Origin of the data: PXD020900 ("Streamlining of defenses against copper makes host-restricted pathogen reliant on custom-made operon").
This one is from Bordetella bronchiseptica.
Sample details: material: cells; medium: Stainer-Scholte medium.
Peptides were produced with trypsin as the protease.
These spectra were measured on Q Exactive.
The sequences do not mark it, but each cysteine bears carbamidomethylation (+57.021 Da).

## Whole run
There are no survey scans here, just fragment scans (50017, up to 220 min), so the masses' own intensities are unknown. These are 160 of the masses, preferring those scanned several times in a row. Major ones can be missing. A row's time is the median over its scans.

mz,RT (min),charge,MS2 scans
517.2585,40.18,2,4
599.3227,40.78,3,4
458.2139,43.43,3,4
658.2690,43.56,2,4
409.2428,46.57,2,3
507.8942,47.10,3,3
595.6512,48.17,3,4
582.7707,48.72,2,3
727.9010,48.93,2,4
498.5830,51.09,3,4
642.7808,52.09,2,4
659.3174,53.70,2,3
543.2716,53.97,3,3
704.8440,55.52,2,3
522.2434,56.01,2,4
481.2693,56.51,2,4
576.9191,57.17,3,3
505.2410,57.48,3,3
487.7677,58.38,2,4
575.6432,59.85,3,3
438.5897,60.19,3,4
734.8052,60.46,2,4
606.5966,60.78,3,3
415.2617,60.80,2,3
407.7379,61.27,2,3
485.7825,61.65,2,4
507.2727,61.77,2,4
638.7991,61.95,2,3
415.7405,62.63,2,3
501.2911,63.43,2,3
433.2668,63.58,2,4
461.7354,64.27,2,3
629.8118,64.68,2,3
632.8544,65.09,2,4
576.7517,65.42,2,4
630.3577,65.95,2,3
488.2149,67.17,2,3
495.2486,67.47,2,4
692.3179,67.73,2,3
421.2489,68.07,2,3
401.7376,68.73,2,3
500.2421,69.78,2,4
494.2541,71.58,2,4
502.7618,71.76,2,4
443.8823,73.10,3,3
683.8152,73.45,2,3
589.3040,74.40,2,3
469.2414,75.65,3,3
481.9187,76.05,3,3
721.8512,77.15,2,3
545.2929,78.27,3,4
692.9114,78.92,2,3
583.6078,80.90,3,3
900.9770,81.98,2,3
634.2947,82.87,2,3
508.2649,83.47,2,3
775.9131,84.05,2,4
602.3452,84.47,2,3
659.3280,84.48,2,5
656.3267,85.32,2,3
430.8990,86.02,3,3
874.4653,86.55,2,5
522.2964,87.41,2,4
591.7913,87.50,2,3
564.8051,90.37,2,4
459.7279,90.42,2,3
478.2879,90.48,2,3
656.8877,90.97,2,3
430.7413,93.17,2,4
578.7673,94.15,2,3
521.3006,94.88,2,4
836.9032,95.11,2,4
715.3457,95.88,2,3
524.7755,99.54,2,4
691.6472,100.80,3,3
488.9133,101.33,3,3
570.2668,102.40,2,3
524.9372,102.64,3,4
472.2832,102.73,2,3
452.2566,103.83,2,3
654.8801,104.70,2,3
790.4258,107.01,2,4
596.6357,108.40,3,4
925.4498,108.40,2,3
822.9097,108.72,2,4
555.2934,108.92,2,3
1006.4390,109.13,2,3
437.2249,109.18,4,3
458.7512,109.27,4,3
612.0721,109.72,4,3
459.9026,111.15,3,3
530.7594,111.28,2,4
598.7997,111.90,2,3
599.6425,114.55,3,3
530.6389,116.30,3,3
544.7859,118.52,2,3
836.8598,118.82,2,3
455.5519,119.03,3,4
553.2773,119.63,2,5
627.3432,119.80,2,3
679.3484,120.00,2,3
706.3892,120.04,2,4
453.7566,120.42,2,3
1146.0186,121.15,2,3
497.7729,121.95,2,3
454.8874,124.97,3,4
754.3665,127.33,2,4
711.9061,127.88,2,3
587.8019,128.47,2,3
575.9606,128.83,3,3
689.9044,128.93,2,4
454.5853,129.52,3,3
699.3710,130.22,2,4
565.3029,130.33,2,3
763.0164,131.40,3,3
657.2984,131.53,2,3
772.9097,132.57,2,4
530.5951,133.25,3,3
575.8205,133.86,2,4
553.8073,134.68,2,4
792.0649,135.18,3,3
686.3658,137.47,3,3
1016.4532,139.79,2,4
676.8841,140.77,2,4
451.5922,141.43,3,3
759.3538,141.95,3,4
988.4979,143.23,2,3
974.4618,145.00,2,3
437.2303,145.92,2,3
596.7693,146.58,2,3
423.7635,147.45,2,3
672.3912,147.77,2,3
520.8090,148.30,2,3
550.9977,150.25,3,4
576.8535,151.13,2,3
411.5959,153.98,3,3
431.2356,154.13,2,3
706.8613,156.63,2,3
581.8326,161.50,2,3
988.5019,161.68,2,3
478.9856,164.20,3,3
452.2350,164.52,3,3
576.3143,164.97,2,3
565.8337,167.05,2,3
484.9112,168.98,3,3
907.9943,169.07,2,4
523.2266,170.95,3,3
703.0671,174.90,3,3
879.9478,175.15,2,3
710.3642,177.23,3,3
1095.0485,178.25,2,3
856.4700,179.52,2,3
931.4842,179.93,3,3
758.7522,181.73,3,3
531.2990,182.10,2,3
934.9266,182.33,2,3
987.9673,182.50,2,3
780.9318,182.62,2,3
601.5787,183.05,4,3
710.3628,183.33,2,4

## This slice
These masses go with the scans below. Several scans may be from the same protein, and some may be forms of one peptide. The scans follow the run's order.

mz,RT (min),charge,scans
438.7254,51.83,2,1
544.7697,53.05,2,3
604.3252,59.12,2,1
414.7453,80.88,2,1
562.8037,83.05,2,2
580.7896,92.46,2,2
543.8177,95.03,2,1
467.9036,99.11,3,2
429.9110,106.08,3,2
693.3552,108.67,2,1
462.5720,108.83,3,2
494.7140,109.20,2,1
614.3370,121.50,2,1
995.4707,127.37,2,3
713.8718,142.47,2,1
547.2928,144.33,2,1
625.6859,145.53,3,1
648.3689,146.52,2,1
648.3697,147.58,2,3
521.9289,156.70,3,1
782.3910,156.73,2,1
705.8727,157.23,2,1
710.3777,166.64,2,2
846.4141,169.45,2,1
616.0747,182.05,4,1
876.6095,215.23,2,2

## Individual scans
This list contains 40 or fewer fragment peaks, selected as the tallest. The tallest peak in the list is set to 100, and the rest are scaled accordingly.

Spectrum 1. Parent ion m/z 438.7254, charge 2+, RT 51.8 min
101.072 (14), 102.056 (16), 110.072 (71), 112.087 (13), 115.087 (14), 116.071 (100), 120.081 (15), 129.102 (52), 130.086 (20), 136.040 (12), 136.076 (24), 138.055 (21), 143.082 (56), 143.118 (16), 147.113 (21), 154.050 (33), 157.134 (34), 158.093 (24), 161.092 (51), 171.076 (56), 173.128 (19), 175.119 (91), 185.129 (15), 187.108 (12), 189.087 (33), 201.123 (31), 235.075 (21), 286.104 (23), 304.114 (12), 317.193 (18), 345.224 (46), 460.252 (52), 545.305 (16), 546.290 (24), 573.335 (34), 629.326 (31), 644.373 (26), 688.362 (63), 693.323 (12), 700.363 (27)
Peptide candidates:
* STDIDAVR	0.99
From: Aminopeptidase N (pepN, A0ABR4REB6)
Ions assigned:
mz,ion
175.119,y1
688.362,y6
171.076,b2-H2O
460.252,y4
161.092,a2
345.224,y3
573.335,y5
189.087,b2
158.093,y1-NH3
286.104,b3-H2O
112.087,immonium R-NH3
304.114,b3

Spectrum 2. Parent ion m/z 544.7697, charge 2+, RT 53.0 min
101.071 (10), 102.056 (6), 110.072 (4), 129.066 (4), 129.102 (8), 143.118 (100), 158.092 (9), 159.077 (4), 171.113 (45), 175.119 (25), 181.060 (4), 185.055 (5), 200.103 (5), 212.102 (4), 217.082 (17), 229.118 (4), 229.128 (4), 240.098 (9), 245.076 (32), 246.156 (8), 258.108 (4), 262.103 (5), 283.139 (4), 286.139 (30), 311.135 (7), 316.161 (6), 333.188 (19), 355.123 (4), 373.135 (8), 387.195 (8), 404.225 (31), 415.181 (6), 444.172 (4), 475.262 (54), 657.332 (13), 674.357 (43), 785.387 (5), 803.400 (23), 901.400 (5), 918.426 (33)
Peptide candidates:
* GLDEQAAASAR	0.99
From: Aminopeptidase N (pepN, A0ABR4REB6)
Ions assigned:
mz,ion
143.118,a2
475.262,y5
171.113,b2
674.357,y7
918.426,y9
245.076,int. DE
404.225,y4
286.139,b3
175.119,y1
803.400,y8
333.188,y3
217.082,int. DE-CO
657.332,y7-NH3
101.071,immonium Q
240.098,int. EQ-H2O
158.092,y1-NH3
373.135,int. DEQ
246.156,y2
387.195,y4-NH3
102.056,immonium E
316.161,y3-NH3
415.181,b4
200.103,int. QA
901.400,y9-NH3
785.387,y8-H2O
229.118,int. LD
355.123,int. DEQ-H2O
159.077,int. AS
258.108,int. EQ
229.128,y2-NH3
444.172,int. DEQA

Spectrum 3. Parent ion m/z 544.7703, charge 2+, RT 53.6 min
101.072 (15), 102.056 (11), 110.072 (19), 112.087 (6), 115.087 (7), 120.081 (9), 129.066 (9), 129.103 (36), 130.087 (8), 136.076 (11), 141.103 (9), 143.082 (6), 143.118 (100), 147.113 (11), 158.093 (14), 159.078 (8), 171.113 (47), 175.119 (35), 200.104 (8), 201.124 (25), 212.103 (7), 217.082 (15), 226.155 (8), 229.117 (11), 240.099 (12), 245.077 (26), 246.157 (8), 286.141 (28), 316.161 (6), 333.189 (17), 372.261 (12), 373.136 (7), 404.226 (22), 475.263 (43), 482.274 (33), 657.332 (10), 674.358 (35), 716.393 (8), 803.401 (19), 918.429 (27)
The same precursor as scan 2. Recurring here: that scan's y1, y2, y3, y4, y5, y7, y8 and y9.
Peptide candidates:
* GLDEQAAASAR	0.99
From: Aminopeptidase N (pepN, A0ABR4REB6)
Ions assigned:
mz,ion
143.118,a2
171.113,b2
475.263,y5
674.358,y7
175.119,y1
286.141,b3
918.429,y9
245.077,int. DE
201.124,int. LD-CO
404.226,y4
803.401,y8
333.189,y3
101.072,immonium Q
217.082,int. DE-CO
158.093,y1-NH3
102.056,immonium E
229.117,int. LD
657.332,y7-NH3
246.157,y2
200.104,int. QA
159.078,int. AS
115.087,int. AA-CO
373.136,int. DEQ
316.161,y3-NH3
143.082,int. AA
112.087,immonium R-NH3

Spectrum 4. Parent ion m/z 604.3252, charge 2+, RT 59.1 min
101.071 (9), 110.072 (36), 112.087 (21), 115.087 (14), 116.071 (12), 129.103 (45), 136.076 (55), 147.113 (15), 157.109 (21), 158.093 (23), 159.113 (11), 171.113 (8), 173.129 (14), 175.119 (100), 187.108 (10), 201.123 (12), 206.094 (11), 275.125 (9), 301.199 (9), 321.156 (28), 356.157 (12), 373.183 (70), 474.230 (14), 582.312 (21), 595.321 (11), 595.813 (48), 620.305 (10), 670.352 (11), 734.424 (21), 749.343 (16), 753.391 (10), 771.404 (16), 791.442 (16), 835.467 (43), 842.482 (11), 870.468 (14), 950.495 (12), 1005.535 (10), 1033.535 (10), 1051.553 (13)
Peptide candidates:
* RTDTPVTVYR	0.99
From: Aminopeptidase N (pepN, A0ABR4REB6)
Ions assigned:
mz,ion
175.119,y1
373.183,b3
136.076,immonium Y
595.813,p-NH3^2+
835.467,y7
321.156,y2-NH3
158.093,y1-NH3
112.087,immonium R-NH3
157.109,y1-H2O
734.424,y6
771.404,b7
870.468,b8
474.230,b4
173.129,int. VT-CO
1051.553,y9
201.123,int. VT
356.157,b3-NH3
950.495,y8
670.352,b6
595.321,p-H2O^2+
1005.535,a9
1033.535,b9
753.391,b7-H2O

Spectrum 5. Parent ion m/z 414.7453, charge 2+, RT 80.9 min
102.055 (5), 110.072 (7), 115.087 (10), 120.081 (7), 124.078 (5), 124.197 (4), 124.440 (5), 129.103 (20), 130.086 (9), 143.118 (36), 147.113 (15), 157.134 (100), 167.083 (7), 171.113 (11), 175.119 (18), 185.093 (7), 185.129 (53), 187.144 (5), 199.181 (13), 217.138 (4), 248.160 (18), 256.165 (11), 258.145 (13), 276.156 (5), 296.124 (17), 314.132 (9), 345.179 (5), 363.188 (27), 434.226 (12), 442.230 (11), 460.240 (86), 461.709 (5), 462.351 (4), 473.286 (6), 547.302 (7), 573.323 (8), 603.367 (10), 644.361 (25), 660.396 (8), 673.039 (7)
Peptide candidates:
* ALALPSEK	0.99
From: Aminopeptidase N (pepN, A0ABR4REB6)
Ions assigned:
mz,ion
157.134,a2
460.240,y4
185.129,b2
363.188,y3
644.361,y6
129.103,y1-H2O
296.124,int. PSE-H2O
147.113,y1
258.145,y2-H2O
442.230,y4-H2O
256.165,b3
314.132,int. PSE
130.086,y1-NH3
573.323,y5
167.083,int. PS-H2O
185.093,int. PS
345.179,y3-H2O
276.156,y2
102.055,immonium E

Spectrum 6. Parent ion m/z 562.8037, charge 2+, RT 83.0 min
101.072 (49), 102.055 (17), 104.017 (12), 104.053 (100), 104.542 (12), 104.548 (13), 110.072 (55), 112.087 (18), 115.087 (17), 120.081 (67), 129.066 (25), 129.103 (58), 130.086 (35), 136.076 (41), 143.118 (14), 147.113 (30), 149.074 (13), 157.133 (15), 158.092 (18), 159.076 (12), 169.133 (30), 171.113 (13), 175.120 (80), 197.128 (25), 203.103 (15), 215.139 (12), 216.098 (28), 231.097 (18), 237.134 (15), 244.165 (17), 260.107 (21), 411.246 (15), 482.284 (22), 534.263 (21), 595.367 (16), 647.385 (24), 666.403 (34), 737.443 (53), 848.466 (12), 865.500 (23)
Peptide candidates:
* GAMQAALAHVR	0.99
From: Aminopeptidase N (pepN, A0ABR4REB6)
Ions assigned:
mz,ion
104.053,immonium M
175.120,y1
110.072,immonium H
737.443,y7
101.072,a2
666.403,y6
129.066,b2
865.500,y8
482.284,y4
260.107,b3
112.087,immonium R-NH3
158.092,y1-NH3
595.367,y5
237.134,int. HV
411.246,y3

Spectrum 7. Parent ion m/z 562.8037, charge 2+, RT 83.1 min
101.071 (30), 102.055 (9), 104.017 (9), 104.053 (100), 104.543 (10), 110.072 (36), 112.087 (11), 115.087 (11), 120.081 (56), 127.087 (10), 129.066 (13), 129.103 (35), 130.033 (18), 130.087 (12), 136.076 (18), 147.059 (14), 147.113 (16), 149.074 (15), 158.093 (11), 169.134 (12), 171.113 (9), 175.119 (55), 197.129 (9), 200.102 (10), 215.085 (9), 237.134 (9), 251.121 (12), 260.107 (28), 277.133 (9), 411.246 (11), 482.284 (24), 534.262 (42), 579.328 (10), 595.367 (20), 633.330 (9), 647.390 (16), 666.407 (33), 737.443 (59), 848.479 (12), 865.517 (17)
The same precursor as scan 6 and at about the same time. Shared peaks include that scan's b2, b3, y1, y3, y4, y5, y6 and y7.
Peptide candidates:
* GAMQAALAHVR	0.99
From: Aminopeptidase N (pepN, A0ABR4REB6)
Ions assigned:
mz,ion
104.053,immonium M
737.443,y7
175.119,y1
110.072,immonium H
666.407,y6
101.071,a2
260.107,b3
482.284,y4
595.367,y5
129.066,b2
848.479,y8-NH3
158.093,y1-NH3
112.087,immonium R-NH3
411.246,y3
200.102,int. QA
237.134,int. HV

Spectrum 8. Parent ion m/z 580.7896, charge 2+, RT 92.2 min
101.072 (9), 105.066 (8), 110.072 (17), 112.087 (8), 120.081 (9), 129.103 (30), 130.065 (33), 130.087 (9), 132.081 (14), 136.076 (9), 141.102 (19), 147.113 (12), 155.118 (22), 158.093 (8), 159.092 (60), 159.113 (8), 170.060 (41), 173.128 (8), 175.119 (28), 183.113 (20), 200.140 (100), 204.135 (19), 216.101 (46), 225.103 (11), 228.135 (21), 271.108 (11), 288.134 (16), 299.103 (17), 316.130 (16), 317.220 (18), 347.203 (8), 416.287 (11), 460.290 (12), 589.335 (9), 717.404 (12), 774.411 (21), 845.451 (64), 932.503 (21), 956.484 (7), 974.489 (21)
Peptide candidates:
* WEAGQELATR	0.99
From: Aminopeptidase N (pepN, A0ABR4REB6)
Ions assigned:
mz,ion
845.451,y8
159.092,immonium W
175.119,y1
774.411,y7
974.489,y9
316.130,b2
288.134,a2
460.290,y4
101.072,immonium Q
589.335,y5
158.093,y1-NH3
347.203,y3
112.087,immonium R-NH3
956.484,y9-H2O

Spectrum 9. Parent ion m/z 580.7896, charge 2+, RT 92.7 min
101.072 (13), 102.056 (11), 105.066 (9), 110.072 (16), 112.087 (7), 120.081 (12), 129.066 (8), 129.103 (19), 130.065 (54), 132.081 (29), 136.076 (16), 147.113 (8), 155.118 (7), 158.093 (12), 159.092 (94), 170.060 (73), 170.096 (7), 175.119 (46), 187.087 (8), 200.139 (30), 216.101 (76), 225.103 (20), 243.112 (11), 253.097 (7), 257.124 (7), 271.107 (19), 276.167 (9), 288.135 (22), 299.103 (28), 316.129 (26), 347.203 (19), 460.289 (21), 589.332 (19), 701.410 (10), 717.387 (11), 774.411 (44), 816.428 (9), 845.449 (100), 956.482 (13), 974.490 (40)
Same precursor as scan 8. Shared peaks include scan 8's b2, y1, y3, y4, y5, y7, y8 and y9.
Peptide candidates:
* WEAGQELATR	0.99
From: Aminopeptidase N (pepN, A0ABR4REB6)
Ions assigned:
mz,ion
845.449,y8
159.092,immonium W
175.119,y1
774.411,y7
974.490,y9
316.129,b2
288.135,a2
460.289,y4
589.332,y5
347.203,y3
101.072,immonium Q
956.482,y9-H2O
158.093,y1-NH3
717.387,y6
102.056,immonium E
276.167,y2
129.066,int. AG
112.087,immonium R-NH3
257.124,int. AGQ

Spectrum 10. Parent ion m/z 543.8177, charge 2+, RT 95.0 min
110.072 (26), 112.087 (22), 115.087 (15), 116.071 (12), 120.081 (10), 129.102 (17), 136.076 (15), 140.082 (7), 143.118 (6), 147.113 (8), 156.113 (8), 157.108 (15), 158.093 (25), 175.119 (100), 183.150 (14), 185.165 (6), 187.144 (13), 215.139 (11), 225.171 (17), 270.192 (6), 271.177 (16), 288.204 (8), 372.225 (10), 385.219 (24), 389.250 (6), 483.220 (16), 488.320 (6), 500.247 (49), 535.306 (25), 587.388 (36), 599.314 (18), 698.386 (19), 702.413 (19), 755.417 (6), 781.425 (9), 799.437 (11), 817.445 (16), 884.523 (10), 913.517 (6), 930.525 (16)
Peptide candidates:
* RIDDVVTLR	0.99
From: Aminopeptidase N (pepN, A0ABR4REB6)
Ions assigned:
mz,ion
175.119,y1
500.247,b4
587.388,y5
158.093,y1-NH3
535.306,p-NH3^2+
385.219,b3
112.087,immonium R-NH3
702.413,y6
698.386,b6
599.314,b5
271.177,y2-NH3
483.220,b4-NH3
817.445,y7
930.525,y8
157.108,y1-H2O
187.144,int. TL-CO
215.139,int. TL
799.437,b7
372.225,y3-NH3
781.425,b7-H2O
288.204,y2
488.320,y4
270.192,b2
389.250,y3

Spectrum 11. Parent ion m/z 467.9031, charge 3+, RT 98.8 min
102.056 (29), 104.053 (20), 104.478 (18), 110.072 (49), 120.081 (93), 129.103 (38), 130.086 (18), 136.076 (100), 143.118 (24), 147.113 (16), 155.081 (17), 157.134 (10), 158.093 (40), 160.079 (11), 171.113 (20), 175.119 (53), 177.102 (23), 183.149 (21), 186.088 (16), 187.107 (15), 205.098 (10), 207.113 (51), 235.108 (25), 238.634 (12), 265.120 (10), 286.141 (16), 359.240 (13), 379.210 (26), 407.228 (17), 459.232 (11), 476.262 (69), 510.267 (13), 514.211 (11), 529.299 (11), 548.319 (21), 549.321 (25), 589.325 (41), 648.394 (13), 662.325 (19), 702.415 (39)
Peptide candidates:
* M[Oxidation]QHTLLGEPGFR	0.90
From: Aminopeptidase N (pepN, A0ABR4REB6)
Ions assigned:
mz,ion
120.081,immonium F
476.262,y4
175.119,y1
110.072,immonium H
158.093,y1-NH3
102.056,immonium E
379.210,y3
104.053,immonium M
662.325,y6
238.634,y4^2+
459.232,y4-NH3
514.211,b4

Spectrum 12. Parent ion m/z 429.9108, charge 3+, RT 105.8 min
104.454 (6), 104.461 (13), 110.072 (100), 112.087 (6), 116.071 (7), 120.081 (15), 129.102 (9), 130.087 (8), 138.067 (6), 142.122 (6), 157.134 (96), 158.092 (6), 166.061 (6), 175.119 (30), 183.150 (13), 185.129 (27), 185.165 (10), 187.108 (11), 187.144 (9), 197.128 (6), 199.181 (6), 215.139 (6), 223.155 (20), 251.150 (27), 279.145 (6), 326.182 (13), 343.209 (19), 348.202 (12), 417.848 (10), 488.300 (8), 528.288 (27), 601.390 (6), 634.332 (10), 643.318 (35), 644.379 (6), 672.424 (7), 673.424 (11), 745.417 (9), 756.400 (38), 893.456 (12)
Peptide candidates:
* ALPLHLDGQPAR	0.99
From: Aminopeptidase N (pepN, A0ABR4REB6)
Ions assigned:
mz,ion
110.072,immonium H
157.134,a2
756.400,y7
643.318,y6
175.119,y1
251.150,int. LH
528.288,y5
185.129,b2
223.155,int. LH-CO
343.209,y3
326.182,y3-NH3
348.202,int. PLH
893.456,y8
158.092,y1-NH3
112.087,immonium R-NH3

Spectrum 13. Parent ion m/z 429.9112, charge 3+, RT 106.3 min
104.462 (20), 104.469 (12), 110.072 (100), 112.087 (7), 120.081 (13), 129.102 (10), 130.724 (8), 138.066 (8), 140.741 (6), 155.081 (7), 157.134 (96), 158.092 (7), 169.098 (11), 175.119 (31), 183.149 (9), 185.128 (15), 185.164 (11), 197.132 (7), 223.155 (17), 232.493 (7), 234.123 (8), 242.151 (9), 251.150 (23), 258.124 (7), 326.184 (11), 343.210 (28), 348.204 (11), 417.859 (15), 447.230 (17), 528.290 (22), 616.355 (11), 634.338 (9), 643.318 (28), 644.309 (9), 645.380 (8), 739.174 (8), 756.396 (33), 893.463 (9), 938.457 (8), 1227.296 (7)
The same precursor as scan 12. Shared peaks include scan 12's b2, y1, y3, y5, y6, y7 and y8.
Peptide candidates:
* ALPLHLDGQPAR	0.99
From: Aminopeptidase N (pepN, A0ABR4REB6)
Ions assigned:
mz,ion
110.072,immonium H
157.134,a2
756.396,y7
175.119,y1
643.318,y6
343.210,y3
251.150,int. LH
528.290,y5
223.155,int. LH-CO
447.230,y8^2+
185.128,b2
169.098,int. PA
348.204,int. PLH
326.184,y3-NH3
893.463,y8
158.092,y1-NH3
112.087,immonium R-NH3

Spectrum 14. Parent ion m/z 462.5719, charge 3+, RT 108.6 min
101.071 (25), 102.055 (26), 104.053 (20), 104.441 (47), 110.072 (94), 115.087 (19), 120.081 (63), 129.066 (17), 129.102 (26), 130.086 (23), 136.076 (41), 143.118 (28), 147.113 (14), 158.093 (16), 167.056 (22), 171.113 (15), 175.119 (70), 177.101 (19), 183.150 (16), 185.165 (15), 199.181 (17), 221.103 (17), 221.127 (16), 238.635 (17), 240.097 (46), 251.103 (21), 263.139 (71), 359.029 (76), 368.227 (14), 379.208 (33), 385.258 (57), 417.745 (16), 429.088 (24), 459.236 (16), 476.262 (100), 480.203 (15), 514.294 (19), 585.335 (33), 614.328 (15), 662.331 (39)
Against scan 11, this peptide measures about 15.99 Da lighter. Recurring here: scan 11's y1, y3, y4, y4^2+ and y6.
Peptide candidates:
* MQHTLLGEPGFR	0.90
From: Aminopeptidase N (pepN, A0ABR4REB6)
Ions assigned:
mz,ion
476.262,y4
110.072,immonium H
175.119,y1
120.081,immonium F
662.331,y6
379.208,y3
102.055,immonium E
101.071,immonium Q
104.053,immonium M
238.635,y4^2+
459.236,y4-NH3
158.093,y1-NH3
480.203,b4-H2O

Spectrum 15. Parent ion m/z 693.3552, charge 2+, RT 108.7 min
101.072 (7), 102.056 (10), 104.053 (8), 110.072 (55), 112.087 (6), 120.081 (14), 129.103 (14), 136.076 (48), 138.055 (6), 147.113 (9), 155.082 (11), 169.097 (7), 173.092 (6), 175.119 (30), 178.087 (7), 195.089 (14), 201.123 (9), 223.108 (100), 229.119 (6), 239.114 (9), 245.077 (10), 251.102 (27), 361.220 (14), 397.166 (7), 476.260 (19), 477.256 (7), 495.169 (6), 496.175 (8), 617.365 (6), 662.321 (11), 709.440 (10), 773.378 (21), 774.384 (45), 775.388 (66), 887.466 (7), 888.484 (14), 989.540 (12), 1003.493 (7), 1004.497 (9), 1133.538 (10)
Same neutral mass as scan 14, at another charge and at about the same time. Recurring here: that scan's y1, y4 and y6.
Peptide candidates:
* MQHTLLGEPGFR	0.90
From: Aminopeptidase N (pepN, A0ABR4REB6)
Ions assigned:
mz,ion
110.072,immonium H
175.119,y1
476.260,y4
888.484,y8
120.081,immonium F
989.540,y9
662.321,y6
102.056,immonium E
104.053,immonium M
101.072,immonium Q
397.166,b3
112.087,immonium R-NH3

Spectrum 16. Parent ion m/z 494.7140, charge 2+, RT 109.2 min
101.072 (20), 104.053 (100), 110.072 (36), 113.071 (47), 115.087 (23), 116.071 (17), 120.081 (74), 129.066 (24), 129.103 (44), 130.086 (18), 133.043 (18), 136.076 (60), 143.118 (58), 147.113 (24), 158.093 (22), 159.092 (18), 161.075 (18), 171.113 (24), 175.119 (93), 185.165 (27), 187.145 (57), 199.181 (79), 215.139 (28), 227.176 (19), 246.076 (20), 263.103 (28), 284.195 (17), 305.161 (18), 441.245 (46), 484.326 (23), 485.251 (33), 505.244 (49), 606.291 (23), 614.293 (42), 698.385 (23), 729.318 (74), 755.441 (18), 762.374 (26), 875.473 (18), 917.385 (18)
Peptide candidates:
* AGMDEYFR	0.99
From: Aminopeptidase N (pepN, A0ABR4REB6)
Ions assigned:
mz,ion
104.053,immonium M
175.119,y1
120.081,immonium F
729.318,y5
136.076,immonium Y
614.293,y4
485.251,y3
129.066,b2
158.093,y1-NH3
101.072,a2
305.161,y2-NH3
917.385,y7

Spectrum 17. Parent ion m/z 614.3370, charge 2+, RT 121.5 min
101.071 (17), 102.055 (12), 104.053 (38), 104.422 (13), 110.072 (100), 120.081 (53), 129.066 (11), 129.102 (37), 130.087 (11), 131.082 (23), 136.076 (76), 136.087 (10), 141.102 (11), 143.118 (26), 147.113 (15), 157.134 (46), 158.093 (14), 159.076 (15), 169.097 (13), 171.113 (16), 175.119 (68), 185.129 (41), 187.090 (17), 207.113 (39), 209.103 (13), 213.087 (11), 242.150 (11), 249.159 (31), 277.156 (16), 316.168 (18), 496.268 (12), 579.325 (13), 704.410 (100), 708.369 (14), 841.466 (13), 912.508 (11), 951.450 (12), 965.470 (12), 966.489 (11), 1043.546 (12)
Peptide candidates:
* ALMAHPAFTLR	0.99
From: Aminopeptidase N (pepN, A0ABR4REB6)
Ions assigned:
mz,ion
110.072,immonium H
704.410,y6
175.119,y1
120.081,immonium F
157.134,a2
185.129,b2
104.053,immonium M
316.168,b3
158.093,y1-NH3
209.103,int. AH
841.466,y7
169.097,int. PA
1043.546,y9
912.508,y8
141.102,int. PA-CO

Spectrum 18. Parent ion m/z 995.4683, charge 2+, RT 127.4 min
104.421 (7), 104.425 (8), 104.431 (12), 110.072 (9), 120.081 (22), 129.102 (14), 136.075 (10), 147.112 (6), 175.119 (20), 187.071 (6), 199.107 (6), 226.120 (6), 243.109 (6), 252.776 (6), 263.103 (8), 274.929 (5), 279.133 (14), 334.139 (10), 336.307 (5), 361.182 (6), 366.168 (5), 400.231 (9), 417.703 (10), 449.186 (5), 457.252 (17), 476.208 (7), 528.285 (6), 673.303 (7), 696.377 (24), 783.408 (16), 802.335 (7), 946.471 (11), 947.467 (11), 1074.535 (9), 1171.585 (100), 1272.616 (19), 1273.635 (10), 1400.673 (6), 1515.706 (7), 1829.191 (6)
Peptide candidates:
* AAFDANQTPGAYSPAAGPAGR	0.90
From: Aminopeptidase N (pepN, A0ABR4REB6)
Ions assigned:
mz,ion
1171.585,y13
696.377,y8
120.081,immonium F
175.119,y1
1272.616,y14
457.252,y5
783.408,y9
947.467,y10 M+1
946.471,y10
334.139,int. AFD
136.075,immonium Y
400.231,y4
1074.535,y12
263.103,int. FD
802.335,b8-NH3
1515.706,b16-H2O
476.208,b5
1400.673,y15
243.109,int. NQ
187.071,int. DA
528.285,y6
226.120,int. PGA
199.107,int. TP

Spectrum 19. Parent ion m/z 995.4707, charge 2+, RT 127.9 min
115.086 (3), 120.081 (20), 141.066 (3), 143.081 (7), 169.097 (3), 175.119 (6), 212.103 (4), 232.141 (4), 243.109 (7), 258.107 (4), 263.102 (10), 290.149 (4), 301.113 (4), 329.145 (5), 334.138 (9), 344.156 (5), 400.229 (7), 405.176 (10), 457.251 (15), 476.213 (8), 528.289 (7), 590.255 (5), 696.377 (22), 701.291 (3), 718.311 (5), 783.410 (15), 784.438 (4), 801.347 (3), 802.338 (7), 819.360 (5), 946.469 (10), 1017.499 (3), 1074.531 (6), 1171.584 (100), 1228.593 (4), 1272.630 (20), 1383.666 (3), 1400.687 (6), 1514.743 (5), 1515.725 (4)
The same precursor as scan 18. The peaks in common include scan 18's y6, y8, y9, y10, y12, y13, y14 and y15.
Peptide candidates:
* AAFDANQTPGAYSPAAGPAGR	0.99
From: Aminopeptidase N (pepN, A0ABR4REB6)
Ions assigned:
mz,ion
1171.584,y13
696.377,y8
1272.630,y14
120.081,immonium F
783.410,y9
457.251,y5
405.176,b4
946.469,y10
263.102,int. FD
334.138,int. AFD
476.213,b5
802.338,b8-NH3
243.109,int. NQ
528.289,y6
400.229,y4
143.081,b2
1074.531,y12
175.119,y1
1400.687,y15
1514.743,y16
590.255,b6
718.311,b7
344.156,int. NQT
819.360,b8
232.141,y2
301.113,int. DAN
290.149,b3
115.086,a2
801.347,b8-H2O
1383.666,y15-NH3
169.097,int. PA
701.291,b7-NH3

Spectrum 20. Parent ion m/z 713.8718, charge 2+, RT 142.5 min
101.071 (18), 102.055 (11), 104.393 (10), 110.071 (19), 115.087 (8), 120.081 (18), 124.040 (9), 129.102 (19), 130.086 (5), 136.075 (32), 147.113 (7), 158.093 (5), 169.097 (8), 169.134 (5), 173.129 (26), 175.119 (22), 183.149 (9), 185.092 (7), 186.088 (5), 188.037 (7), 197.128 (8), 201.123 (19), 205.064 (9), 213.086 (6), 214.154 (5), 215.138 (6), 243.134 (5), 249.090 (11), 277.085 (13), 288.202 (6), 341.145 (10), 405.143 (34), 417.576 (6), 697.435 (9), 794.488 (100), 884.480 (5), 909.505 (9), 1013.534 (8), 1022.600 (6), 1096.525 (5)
Peptide candidates:
* M[Oxidation]EQIDPPALAVAR	0.99
From: Aminopeptidase N (pepN, A0ABR4REB6)
Ions assigned:
mz,ion
794.488,y8
405.143,b3
175.119,y1
101.071,immonium Q
277.085,b2
249.090,a2
102.055,immonium E
341.145,b3-CH4SO
697.435,y7
1022.600,y10
213.086,b2-CH4SO
158.093,y1-NH3

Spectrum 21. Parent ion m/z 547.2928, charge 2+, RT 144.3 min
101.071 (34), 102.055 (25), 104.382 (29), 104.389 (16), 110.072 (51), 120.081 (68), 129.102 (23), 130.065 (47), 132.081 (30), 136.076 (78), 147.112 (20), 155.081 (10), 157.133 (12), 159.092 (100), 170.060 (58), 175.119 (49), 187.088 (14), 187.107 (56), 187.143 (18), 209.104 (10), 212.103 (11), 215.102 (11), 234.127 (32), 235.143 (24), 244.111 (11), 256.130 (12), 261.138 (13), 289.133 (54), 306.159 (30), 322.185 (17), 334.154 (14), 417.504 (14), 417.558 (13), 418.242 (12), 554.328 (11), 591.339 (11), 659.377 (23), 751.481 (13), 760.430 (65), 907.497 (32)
Peptide candidates:
* WFTLQATAR	0.99
From: Aminopeptidase N (pepN, A0ABR4REB6)
Ions assigned:
mz,ion
159.092,immonium W
120.081,immonium F
760.430,y7
175.119,y1
101.071,immonium Q
907.497,y8
306.159,a2
659.377,y6
334.154,b2
418.242,y4

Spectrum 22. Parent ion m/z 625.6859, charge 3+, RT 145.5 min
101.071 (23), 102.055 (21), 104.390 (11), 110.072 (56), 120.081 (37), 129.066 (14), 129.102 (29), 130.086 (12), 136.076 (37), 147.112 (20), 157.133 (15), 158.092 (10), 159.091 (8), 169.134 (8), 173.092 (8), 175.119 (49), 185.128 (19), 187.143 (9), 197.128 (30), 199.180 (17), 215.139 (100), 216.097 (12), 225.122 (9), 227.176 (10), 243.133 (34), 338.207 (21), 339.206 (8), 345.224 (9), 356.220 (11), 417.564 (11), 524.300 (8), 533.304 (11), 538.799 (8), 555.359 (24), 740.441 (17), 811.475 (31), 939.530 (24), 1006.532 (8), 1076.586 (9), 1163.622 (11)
Peptide candidates:
* EILALTASHQAGQPLAVR	0.99
From: Aminopeptidase N (pepN, A0ABR4REB6)
Ions assigned:
mz,ion
215.139,a2
110.072,immonium H
175.119,y1
243.133,b2
811.475,y8
939.530,y9
555.359,y5
101.071,immonium Q
102.055,a1
338.207,b3-H2O
185.128,int. LA
199.180,int. IL-CO
740.441,y7
157.133,int. LA-CO
129.066,int. AG
1163.622,y11
356.220,b3
227.176,int. IL
158.092,y1-NH3
225.122,b2-H2O
1076.586,y10
345.224,y3
538.799,y10^2+
173.092,int. TA

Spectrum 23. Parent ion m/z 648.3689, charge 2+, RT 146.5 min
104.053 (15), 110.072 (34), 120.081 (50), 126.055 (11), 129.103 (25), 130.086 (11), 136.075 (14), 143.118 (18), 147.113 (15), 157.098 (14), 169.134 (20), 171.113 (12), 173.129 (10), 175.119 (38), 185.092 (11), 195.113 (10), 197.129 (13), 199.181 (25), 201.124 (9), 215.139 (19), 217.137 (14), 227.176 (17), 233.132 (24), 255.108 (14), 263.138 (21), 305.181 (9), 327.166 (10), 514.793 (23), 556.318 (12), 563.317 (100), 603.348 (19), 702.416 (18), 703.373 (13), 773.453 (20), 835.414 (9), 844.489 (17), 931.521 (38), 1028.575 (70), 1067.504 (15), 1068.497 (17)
Peptide candidates:
* GLPPSAAVEIVSR	0.99
From: Aminopeptidase N (pepN, A0ABR4REB6)
Ions assigned:
mz,ion
563.317,y11^2+
1028.575,y10
931.521,y9
175.119,y1
514.793,y10^2+
773.453,y7
603.348,y5
702.416,y6
143.118,a2
844.489,y8
157.098,int. PS-CO
171.113,b2
185.092,int. PS
195.113,int. PP
327.166,int. PSAA

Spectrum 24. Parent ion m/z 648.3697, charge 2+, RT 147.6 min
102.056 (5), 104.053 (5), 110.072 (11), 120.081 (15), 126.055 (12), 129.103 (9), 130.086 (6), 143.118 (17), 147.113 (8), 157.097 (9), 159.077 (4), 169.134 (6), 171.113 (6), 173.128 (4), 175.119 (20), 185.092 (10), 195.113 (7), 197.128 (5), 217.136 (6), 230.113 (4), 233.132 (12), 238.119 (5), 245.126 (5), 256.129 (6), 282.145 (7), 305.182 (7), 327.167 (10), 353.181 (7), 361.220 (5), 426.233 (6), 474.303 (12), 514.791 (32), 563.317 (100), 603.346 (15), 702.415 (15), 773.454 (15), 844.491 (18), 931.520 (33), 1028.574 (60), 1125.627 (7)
The same precursor as scan 23. Shared peaks include that scan's y5, y6, y7, y8, y9, y10, y10^2+ and y11^2+.
Peptide candidates:
* GLPPSAAVEIVSR	0.99
From: Aminopeptidase N (pepN, A0ABR4REB6)
Ions assigned:
mz,ion
563.317,y11^2+
1028.574,y10
931.520,y9
514.791,y10^2+
175.119,y1
844.491,y8
143.118,a2
773.454,y7
702.415,y6
603.346,y5
474.303,y4
185.092,int. PS
327.167,int. PSAA
157.097,int. PS-CO
195.113,int. PP
1125.627,y11
353.181,int. PPSA
282.145,int. PPS
256.129,int. PSA
171.113,b2
426.233,int. PSAAV
361.220,y3
245.126,y2-NH3
102.056,immonium E
238.119,int. PSA-H2O
230.113,int. SAA
159.077,int. SA

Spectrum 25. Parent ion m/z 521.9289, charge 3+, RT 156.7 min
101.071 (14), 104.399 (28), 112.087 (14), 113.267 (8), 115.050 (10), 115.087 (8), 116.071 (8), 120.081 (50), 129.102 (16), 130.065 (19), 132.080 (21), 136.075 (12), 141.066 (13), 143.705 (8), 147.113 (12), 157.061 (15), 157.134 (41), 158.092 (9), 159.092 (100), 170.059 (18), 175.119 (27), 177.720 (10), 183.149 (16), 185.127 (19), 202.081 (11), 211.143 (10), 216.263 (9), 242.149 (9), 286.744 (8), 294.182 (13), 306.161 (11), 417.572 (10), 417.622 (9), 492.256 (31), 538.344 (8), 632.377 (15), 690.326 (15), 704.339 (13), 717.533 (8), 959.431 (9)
Peptide candidates:
* IAWFADRPDVMSR	0.90
From: Aminopeptidase N (pepN, A0ABR4REB6)
Ions assigned:
mz,ion
159.092,immonium W
120.081,immonium F
157.134,a2
492.256,y4
175.119,y1
185.127,b2
690.326,y11^2+
112.087,immonium R-NH3
704.339,b6
158.092,y1-NH3

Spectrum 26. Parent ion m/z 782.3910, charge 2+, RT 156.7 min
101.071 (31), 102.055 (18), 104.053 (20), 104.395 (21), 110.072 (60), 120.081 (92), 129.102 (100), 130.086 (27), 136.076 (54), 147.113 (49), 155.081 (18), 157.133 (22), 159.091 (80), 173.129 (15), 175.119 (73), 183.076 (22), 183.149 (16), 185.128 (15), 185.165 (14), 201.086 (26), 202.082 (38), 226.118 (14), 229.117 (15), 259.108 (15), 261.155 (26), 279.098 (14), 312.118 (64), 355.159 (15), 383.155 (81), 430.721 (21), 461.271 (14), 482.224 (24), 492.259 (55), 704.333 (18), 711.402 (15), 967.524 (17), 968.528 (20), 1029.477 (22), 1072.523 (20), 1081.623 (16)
Same neutral mass as scan 25, at another charge and at about the same time. Recurring here: scan 25's b2, b6, y1 and y4.
Peptide candidates:
* IAWFADRPDVMSR	0.90
From: Aminopeptidase N (pepN, A0ABR4REB6)
Ions assigned:
mz,ion
120.081,immonium F
159.091,immonium W
175.119,y1
492.259,y4
1029.477,y9-NH3
157.133,a2
430.721,b7^2+
1072.523,b9
104.053,immonium M
704.333,b6
185.128,b2

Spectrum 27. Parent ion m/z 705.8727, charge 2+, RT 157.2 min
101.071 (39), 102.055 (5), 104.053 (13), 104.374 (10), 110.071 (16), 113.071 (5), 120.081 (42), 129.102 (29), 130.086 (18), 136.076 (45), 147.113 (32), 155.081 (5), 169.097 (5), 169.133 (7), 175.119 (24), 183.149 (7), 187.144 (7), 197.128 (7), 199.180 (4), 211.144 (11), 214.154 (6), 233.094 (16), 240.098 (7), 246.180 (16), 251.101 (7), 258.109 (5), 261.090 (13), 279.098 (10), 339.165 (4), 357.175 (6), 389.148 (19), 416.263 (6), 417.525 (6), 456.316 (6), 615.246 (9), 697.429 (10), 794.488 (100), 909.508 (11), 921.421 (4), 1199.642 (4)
Against scan 20, this peptide measures about 16.00 Da lighter. Shared peaks include scan 20's y1, y7 and y8. Moved by the same mass: that scan's b2 to 261.090, b3 to 389.148.
Peptide candidates:
* MEQIDPPALAVAR	0.99
From: Aminopeptidase N (pepN, A0ABR4REB6)
Ions assigned:
mz,ion
794.488,y8
101.071,immonium Q
175.119,y1
389.148,b3
233.094,a2
104.053,immonium M
261.090,b2
909.508,y9
697.429,y7
357.175,int. QID
416.263,y4
102.055,immonium E

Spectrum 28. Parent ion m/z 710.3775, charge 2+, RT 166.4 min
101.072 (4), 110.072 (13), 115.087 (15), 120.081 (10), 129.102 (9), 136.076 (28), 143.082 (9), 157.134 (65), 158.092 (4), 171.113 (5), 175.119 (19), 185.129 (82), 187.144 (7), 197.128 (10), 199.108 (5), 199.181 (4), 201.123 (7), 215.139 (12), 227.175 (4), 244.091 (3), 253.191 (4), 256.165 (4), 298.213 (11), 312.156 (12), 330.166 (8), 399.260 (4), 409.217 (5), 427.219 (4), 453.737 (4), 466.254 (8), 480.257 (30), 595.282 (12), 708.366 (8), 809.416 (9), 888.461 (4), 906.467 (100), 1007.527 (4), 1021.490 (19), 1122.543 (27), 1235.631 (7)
Peptide candidates:
* ALLTDPTLDAAYR	0.99
From: Aminopeptidase N (pepN, A0ABR4REB6)
Ions assigned:
mz,ion
906.467,y8
185.129,b2
157.134,a2
480.257,y4
136.076,immonium Y
1122.543,y10
175.119,y1
1021.490,y9
115.087,int. AA-CO
595.282,y5
215.139,int. LT
312.156,int. LTD-H2O
298.213,b3
197.128,int. LT-H2O
809.416,y7
143.082,int. AA
708.366,y6
330.166,int. LTD
1235.631,y11
187.144,int. LT-CO
199.108,int. PT
409.217,y3
171.113,int. PT-CO
427.219,int. LTDP
227.175,int. LL
888.461,y8-H2O
199.181,int. LL-CO
158.092,y1-NH3
399.260,b4
453.737,y8^2+

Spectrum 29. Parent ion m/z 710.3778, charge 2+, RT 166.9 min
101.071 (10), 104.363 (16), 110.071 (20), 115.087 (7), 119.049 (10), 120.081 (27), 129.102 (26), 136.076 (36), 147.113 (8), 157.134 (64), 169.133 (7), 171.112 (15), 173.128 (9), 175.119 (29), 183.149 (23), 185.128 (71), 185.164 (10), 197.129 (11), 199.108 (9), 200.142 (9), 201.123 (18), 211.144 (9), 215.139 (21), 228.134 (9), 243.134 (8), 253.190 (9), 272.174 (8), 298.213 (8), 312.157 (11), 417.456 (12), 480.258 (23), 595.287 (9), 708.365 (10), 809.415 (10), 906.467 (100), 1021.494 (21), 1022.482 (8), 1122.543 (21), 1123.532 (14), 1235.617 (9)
Same precursor as scan 28. Recurring here: scan 28's y4, y5, y6, y7, y8, y9, y10 and y11.
Peptide candidates:
* ALLTDPTLDAAYR	0.99
From: Aminopeptidase N (pepN, A0ABR4REB6)
Ions assigned:
mz,ion
906.467,y8
185.128,b2
157.134,a2
136.076,immonium Y
175.119,y1
480.258,y4
215.139,int. LT
1122.543,y10
1021.494,y9
171.112,int. PT-CO
197.129,int. LT-H2O
708.365,y6
809.415,y7
1235.617,y11
595.287,y5
199.108,int. PT
298.213,b3

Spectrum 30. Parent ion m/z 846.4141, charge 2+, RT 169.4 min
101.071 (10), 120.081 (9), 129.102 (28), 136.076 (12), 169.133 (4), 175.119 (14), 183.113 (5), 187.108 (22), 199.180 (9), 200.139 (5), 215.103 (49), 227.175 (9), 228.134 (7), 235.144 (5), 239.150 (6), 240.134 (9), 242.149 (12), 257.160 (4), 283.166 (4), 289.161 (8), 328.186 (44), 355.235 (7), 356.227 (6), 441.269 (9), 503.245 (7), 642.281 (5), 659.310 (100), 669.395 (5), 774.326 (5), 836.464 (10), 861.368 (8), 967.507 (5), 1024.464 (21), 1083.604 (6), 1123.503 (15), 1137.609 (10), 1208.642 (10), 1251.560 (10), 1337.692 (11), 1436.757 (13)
Peptide candidates:
* DVLLQVYSDPGSENR	0.99
From: Aminopeptidase N (pepN, A0ABR4REB6)
Ions assigned:
mz,ion
659.310,y6
215.103,b2
328.186,b3
187.108,a2
1123.503,y10
175.119,y1
136.076,immonium Y
242.149,int. LQ
101.071,immonium Q
1251.560,y11
199.180,int. LL-CO
227.175,int. LL
441.269,b4
861.368,y8
289.161,y2
228.134,int. QV
355.235,int. LLQ
642.281,y6-NH3
200.139,int. QV-CO

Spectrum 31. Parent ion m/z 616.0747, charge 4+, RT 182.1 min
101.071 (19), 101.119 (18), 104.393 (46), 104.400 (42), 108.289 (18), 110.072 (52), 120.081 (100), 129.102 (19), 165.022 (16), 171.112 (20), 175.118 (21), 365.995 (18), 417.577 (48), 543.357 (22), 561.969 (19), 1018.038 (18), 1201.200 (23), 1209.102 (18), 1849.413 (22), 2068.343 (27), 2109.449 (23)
Peptide candidates: unidentified

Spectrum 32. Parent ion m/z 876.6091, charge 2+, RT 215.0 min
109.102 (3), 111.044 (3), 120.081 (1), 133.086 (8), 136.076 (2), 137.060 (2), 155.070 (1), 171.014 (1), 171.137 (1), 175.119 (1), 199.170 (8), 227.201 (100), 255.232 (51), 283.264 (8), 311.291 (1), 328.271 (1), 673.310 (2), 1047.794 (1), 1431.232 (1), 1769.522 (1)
Peptide candidates: unassigned

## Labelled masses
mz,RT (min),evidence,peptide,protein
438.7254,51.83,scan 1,STDIDAVR,pepN
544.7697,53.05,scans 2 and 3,GLDEQAAASAR,pepN
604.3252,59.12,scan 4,RTDTPVTVYR,pepN
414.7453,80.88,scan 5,ALALPSEK,pepN
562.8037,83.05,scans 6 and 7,GAMQAALAHVR,pepN
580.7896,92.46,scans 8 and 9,WEAGQELATR,pepN
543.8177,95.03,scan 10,RIDDVVTLR,pepN
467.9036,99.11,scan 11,M[Oxidation]QHTLLGEPGFR,pepN
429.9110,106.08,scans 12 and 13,ALPLHLDGQPAR,pepN
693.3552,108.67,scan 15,MQHTLLGEPGFR,pepN
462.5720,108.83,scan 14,MQHTLLGEPGFR,pepN
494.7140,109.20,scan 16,AGMDEYFR,pepN
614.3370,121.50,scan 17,ALMAHPAFTLR,pepN
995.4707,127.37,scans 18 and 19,AAFDANQTPGAYSPAAGPAGR,pepN
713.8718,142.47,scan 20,M[Oxidation]EQIDPPALAVAR,pepN
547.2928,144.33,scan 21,WFTLQATAR,pepN
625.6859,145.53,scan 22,EILALTASHQAGQPLAVR,pepN
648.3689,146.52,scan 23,GLPPSAAVEIVSR,pepN
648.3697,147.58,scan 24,GLPPSAAVEIVSR,pepN
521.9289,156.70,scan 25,IAWFADRPDVMSR,pepN
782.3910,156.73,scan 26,IAWFADRPDVMSR,pepN
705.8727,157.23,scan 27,MEQIDPPALAVAR,pepN
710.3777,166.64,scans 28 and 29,ALLTDPTLDAAYR,pepN
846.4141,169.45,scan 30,DVLLQVYSDPGSENR,pepN
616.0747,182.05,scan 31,unlabelled,-
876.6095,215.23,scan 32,unlabelled,-

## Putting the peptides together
- Scans 1, 2, 3, 4, 5, 6, 7, 8, 9, 10, 11, 12, 13, 14, 15, 16, 17, 18, 19, 20, 21, 22, 23, 24, 25, 26, 27, 28, 29 and 30: 19 peptides of Aminopeptidase N (pepN, A0ABR4REB6). These scans cover residues 2-11, 90-102, 133-145, 212-226, 342-352, 356-364, 405-424, 522-533, 593-620, 629-641, 644-651, 657-669, 686-706, 779-806 and 871-881 of its 902 residues.